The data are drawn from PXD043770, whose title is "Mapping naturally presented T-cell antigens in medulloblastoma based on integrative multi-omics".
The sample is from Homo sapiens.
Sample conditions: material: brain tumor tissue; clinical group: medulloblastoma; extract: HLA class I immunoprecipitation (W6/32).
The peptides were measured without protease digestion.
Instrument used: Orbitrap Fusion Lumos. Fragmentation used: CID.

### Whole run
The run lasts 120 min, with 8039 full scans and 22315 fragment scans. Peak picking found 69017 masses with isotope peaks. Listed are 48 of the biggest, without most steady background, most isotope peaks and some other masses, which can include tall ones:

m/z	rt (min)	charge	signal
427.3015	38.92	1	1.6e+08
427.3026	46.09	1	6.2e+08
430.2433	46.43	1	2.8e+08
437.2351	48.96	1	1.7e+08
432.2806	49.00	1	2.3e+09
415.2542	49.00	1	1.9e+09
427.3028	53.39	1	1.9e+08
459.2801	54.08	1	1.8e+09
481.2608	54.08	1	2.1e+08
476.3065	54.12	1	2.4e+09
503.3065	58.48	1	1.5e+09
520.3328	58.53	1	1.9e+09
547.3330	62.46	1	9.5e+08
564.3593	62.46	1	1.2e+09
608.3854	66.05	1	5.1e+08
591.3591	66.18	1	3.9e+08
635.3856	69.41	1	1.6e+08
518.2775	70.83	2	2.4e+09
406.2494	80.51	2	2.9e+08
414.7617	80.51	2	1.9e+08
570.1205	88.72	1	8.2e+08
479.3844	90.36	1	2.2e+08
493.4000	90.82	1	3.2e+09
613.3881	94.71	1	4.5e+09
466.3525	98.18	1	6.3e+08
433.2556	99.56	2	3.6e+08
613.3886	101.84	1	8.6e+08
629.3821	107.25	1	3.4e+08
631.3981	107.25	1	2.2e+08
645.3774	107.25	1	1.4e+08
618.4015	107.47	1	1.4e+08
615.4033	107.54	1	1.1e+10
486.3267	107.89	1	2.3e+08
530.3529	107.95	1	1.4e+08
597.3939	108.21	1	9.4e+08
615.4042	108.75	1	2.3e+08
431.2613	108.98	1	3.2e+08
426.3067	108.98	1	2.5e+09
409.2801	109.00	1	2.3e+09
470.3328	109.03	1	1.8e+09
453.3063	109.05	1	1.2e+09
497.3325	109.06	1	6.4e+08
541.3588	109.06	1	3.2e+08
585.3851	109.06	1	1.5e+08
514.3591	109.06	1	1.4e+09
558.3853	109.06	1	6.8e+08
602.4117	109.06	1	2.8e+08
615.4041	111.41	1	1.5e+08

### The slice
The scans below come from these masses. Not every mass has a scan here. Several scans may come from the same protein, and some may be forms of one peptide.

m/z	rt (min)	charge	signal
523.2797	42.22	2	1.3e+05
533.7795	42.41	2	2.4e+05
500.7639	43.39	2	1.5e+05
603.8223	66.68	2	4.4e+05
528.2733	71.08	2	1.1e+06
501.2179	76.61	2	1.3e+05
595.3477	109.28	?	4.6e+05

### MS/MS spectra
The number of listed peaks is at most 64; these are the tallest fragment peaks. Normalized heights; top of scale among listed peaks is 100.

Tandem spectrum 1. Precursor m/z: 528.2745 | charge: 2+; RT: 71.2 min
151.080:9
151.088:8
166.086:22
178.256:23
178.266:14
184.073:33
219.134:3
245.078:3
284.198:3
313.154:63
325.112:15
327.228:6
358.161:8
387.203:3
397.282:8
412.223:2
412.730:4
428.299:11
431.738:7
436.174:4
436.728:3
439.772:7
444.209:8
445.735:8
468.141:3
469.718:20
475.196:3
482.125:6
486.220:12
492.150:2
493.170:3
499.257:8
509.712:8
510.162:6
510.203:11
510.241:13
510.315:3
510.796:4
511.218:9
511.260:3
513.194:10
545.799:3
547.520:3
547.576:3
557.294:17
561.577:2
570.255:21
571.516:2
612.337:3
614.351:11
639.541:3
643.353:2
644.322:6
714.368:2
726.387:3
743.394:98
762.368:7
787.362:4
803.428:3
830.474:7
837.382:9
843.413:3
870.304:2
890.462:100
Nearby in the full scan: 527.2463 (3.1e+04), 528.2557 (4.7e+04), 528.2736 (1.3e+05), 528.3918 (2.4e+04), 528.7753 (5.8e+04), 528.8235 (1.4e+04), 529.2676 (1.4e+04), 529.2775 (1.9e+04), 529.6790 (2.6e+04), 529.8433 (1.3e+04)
Hits:
1) KEGELSVFF [99%]
Ions assigned:
  166.086 y1+
  313.154 y2+
  412.223 y3+
  436.728 b8-H2O++
  444.209 b4+
  445.735 b8++
  499.257 y4+
  557.294 b5+
  612.337 y5+
  644.322 b6+
  743.394 b7+
  890.462 b8+

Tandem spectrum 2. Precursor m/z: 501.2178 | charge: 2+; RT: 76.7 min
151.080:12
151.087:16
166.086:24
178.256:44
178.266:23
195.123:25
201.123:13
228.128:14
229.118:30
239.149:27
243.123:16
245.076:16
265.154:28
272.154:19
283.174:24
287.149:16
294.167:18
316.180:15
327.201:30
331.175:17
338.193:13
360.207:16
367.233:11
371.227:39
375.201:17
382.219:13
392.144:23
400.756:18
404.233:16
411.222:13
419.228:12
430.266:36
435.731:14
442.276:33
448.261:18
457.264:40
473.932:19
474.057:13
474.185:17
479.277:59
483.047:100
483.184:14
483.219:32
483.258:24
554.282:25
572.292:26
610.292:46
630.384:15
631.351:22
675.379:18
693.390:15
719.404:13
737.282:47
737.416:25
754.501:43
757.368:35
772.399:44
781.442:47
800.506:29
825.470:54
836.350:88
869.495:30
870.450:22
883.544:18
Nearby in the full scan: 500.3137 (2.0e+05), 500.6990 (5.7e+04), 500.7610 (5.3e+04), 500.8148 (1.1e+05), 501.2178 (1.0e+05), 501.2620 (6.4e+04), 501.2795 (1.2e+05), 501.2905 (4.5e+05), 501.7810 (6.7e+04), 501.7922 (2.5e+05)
Hits:
1) DEFPTM[+15.9949]VF [99%]
Ions assigned:
  166.086 y1+
  245.076 b2+
  265.154 y2+
  392.144 b3+
  610.292 y5+
  737.282 b6+
  836.350 b7+

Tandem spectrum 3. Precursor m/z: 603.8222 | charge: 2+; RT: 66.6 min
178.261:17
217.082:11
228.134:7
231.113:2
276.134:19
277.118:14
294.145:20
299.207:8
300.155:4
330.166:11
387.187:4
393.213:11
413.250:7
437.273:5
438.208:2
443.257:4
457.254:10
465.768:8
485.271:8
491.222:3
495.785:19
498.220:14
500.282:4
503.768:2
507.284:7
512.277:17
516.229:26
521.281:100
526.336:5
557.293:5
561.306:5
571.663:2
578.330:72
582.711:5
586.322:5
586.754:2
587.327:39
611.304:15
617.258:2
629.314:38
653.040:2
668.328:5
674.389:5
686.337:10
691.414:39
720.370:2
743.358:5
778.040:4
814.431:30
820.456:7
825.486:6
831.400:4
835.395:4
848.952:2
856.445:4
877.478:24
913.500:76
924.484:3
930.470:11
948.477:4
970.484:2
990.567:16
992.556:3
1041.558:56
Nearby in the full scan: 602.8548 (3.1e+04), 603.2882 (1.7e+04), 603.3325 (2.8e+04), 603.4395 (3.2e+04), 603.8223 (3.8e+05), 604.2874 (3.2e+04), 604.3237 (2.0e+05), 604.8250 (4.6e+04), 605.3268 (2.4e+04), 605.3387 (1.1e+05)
Hits:
1) SELGELGKVQF [99%]
Ions assigned:
  217.082 b2+
  228.134 int VQ
  276.134 y2-H2O+
  277.118 y2-NH3+
  294.145 y2+
  299.207 int LGK
  300.155 int ELG
  330.166 b3+
  387.187 b4+
  393.213 y3+
  413.250 int GKVQ
  457.254 b9++
  495.785 y9++
  498.220 b5-H2O+
  512.277 b10-H2O++
  516.229 b5+
  521.281 b10++
  561.306 y5-NH3+
  578.330 y5+
  611.304 b6-H2O+
  629.314 b6+
  668.328 b7-H2O+
  674.389 y6-NH3+
  686.337 b7+
  691.414 y6+
  814.431 b8+
  820.456 y7+
  877.478 y8+
  913.500 b9+
  990.567 y9+
  1041.558 b10+

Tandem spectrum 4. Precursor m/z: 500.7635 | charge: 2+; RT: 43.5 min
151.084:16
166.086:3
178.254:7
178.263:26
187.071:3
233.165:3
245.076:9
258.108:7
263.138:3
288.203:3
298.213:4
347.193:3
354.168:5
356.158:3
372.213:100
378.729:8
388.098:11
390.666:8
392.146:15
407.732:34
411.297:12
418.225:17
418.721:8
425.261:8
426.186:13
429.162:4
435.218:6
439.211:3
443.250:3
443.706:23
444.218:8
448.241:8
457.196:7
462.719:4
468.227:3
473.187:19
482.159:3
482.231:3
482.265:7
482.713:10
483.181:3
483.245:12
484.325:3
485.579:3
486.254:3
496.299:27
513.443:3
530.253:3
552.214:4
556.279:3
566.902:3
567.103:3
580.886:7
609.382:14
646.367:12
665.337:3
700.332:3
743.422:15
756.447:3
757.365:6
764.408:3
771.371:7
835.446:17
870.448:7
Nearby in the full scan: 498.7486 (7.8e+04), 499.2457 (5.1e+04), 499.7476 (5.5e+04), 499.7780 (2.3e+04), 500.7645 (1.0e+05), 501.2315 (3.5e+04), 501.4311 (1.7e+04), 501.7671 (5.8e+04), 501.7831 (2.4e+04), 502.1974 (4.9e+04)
Hits:
1) GEAPPGRVAF [98%]
Ions assigned:
  166.086 y1+
  187.071 b2+
  258.108 b3+
  372.213 y7++
  407.732 y8++
  418.225 b9++
  646.367 y6+
  665.337 b7+
  743.422 y7+
  764.408 b8+
  835.446 b9+
Likely also present: DEFIAHRL [z=2] - b2+ 245.076, y2+ 288.203, b3+ 392.146, y3+ 425.261, y4+ 496.299, y5+ 609.382, y6+ 756.447

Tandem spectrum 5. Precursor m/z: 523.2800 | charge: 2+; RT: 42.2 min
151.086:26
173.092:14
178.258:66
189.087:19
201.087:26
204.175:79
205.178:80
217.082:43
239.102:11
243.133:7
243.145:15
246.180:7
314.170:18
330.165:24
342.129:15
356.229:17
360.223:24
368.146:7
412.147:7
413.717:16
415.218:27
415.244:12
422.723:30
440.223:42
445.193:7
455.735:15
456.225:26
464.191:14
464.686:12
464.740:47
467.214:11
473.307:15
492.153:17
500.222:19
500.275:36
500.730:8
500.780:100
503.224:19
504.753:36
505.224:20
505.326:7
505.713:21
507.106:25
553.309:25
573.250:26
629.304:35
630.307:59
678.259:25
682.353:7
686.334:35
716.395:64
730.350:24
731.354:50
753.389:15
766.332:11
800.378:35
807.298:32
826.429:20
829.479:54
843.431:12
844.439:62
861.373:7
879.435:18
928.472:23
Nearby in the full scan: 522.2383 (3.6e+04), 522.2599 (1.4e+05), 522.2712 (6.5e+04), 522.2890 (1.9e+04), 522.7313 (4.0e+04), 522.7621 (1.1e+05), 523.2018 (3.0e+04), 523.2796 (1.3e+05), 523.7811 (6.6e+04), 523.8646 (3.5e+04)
Hits:
1) SEIDQINKV [99%]
Ions assigned:
  189.087 a2+
  217.082 b2+
  246.180 y2+
  330.165 b3+
  356.229 int INK
  360.223 y3+
  415.244 y7++
  445.193 b4+
  455.735 b8-H2O++
  456.225 b8-NH3++
  464.740 b8++
  473.307 y4+
  573.250 b5+
  686.334 b6+
  716.395 y6+
  800.378 b7+
  829.479 y7+
  928.472 b8+
Likely also present: AELTPHQTF [z=2] - b2+ 201.087, b3+ 314.170, b4+ 415.218, y5+ 629.304, y6+ 730.350, y7+ 843.431

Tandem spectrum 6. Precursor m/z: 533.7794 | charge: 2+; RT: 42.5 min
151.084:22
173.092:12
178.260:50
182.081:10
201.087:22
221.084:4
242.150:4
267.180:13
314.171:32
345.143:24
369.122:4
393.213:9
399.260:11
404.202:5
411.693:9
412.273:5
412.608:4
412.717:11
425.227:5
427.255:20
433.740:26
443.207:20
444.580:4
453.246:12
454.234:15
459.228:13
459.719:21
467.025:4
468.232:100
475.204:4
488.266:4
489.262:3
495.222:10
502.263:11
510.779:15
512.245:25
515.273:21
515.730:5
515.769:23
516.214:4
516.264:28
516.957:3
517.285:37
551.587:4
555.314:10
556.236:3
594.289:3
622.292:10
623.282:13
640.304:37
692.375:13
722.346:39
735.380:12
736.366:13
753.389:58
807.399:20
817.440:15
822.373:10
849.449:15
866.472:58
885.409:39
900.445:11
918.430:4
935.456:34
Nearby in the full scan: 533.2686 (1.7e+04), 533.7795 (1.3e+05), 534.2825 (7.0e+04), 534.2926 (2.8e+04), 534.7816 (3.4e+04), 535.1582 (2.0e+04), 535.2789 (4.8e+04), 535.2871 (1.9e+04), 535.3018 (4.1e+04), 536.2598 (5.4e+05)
Hits:
1) AEIIQHDQL [98%]
Ions assigned:
  173.092 a2+
  201.087 b2+
  242.150 y2-H2O+
  314.171 b3+
  399.260 a4+
  404.202 b7++
  425.227 y7-NH3++
  427.255 b4+
  433.740 y7++
  459.228 b8-H2O++
  459.719 b8-NH3++
  468.232 b8++
  495.222 y4-NH3+
  512.245 y4+
  555.314 b5+
  622.292 y5-H2O+
  623.282 y5-NH3+
  640.304 y5+
  692.375 b6+
  735.380 y6-H2O+
  736.366 y6-NH3+
  753.389 y6+
  807.399 b7+
  849.449 y7-NH3+
  866.472 y7+
  918.430 b8-NH3+
  935.456 b8+

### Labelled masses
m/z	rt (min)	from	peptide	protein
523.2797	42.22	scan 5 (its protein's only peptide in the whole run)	SEIDQINKV	CDK11A (or a close relative) (rests on one peptide)
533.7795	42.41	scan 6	AEIIQHDQL	ATP6V0A1
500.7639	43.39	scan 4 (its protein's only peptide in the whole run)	GEAPPGRVAF	CBLN3 (rests on one peptide)
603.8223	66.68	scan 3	SELGELGKVQF	ATP6V0A1
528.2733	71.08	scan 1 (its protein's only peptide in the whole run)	KEGELSVFF	MINDY1 (rests on one peptide)
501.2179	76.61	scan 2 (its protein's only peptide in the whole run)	DEFPTM[+15.9949]VF	RELA (rests on one peptide)
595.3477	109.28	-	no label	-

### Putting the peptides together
- Scans 3 and 6: 2 peptides of V-type proton ATPase 116 kDa subunit a 1 (ATP6V0A1, Q93050). These scans cover residues 27-37 and 687-695 of its 837 residues.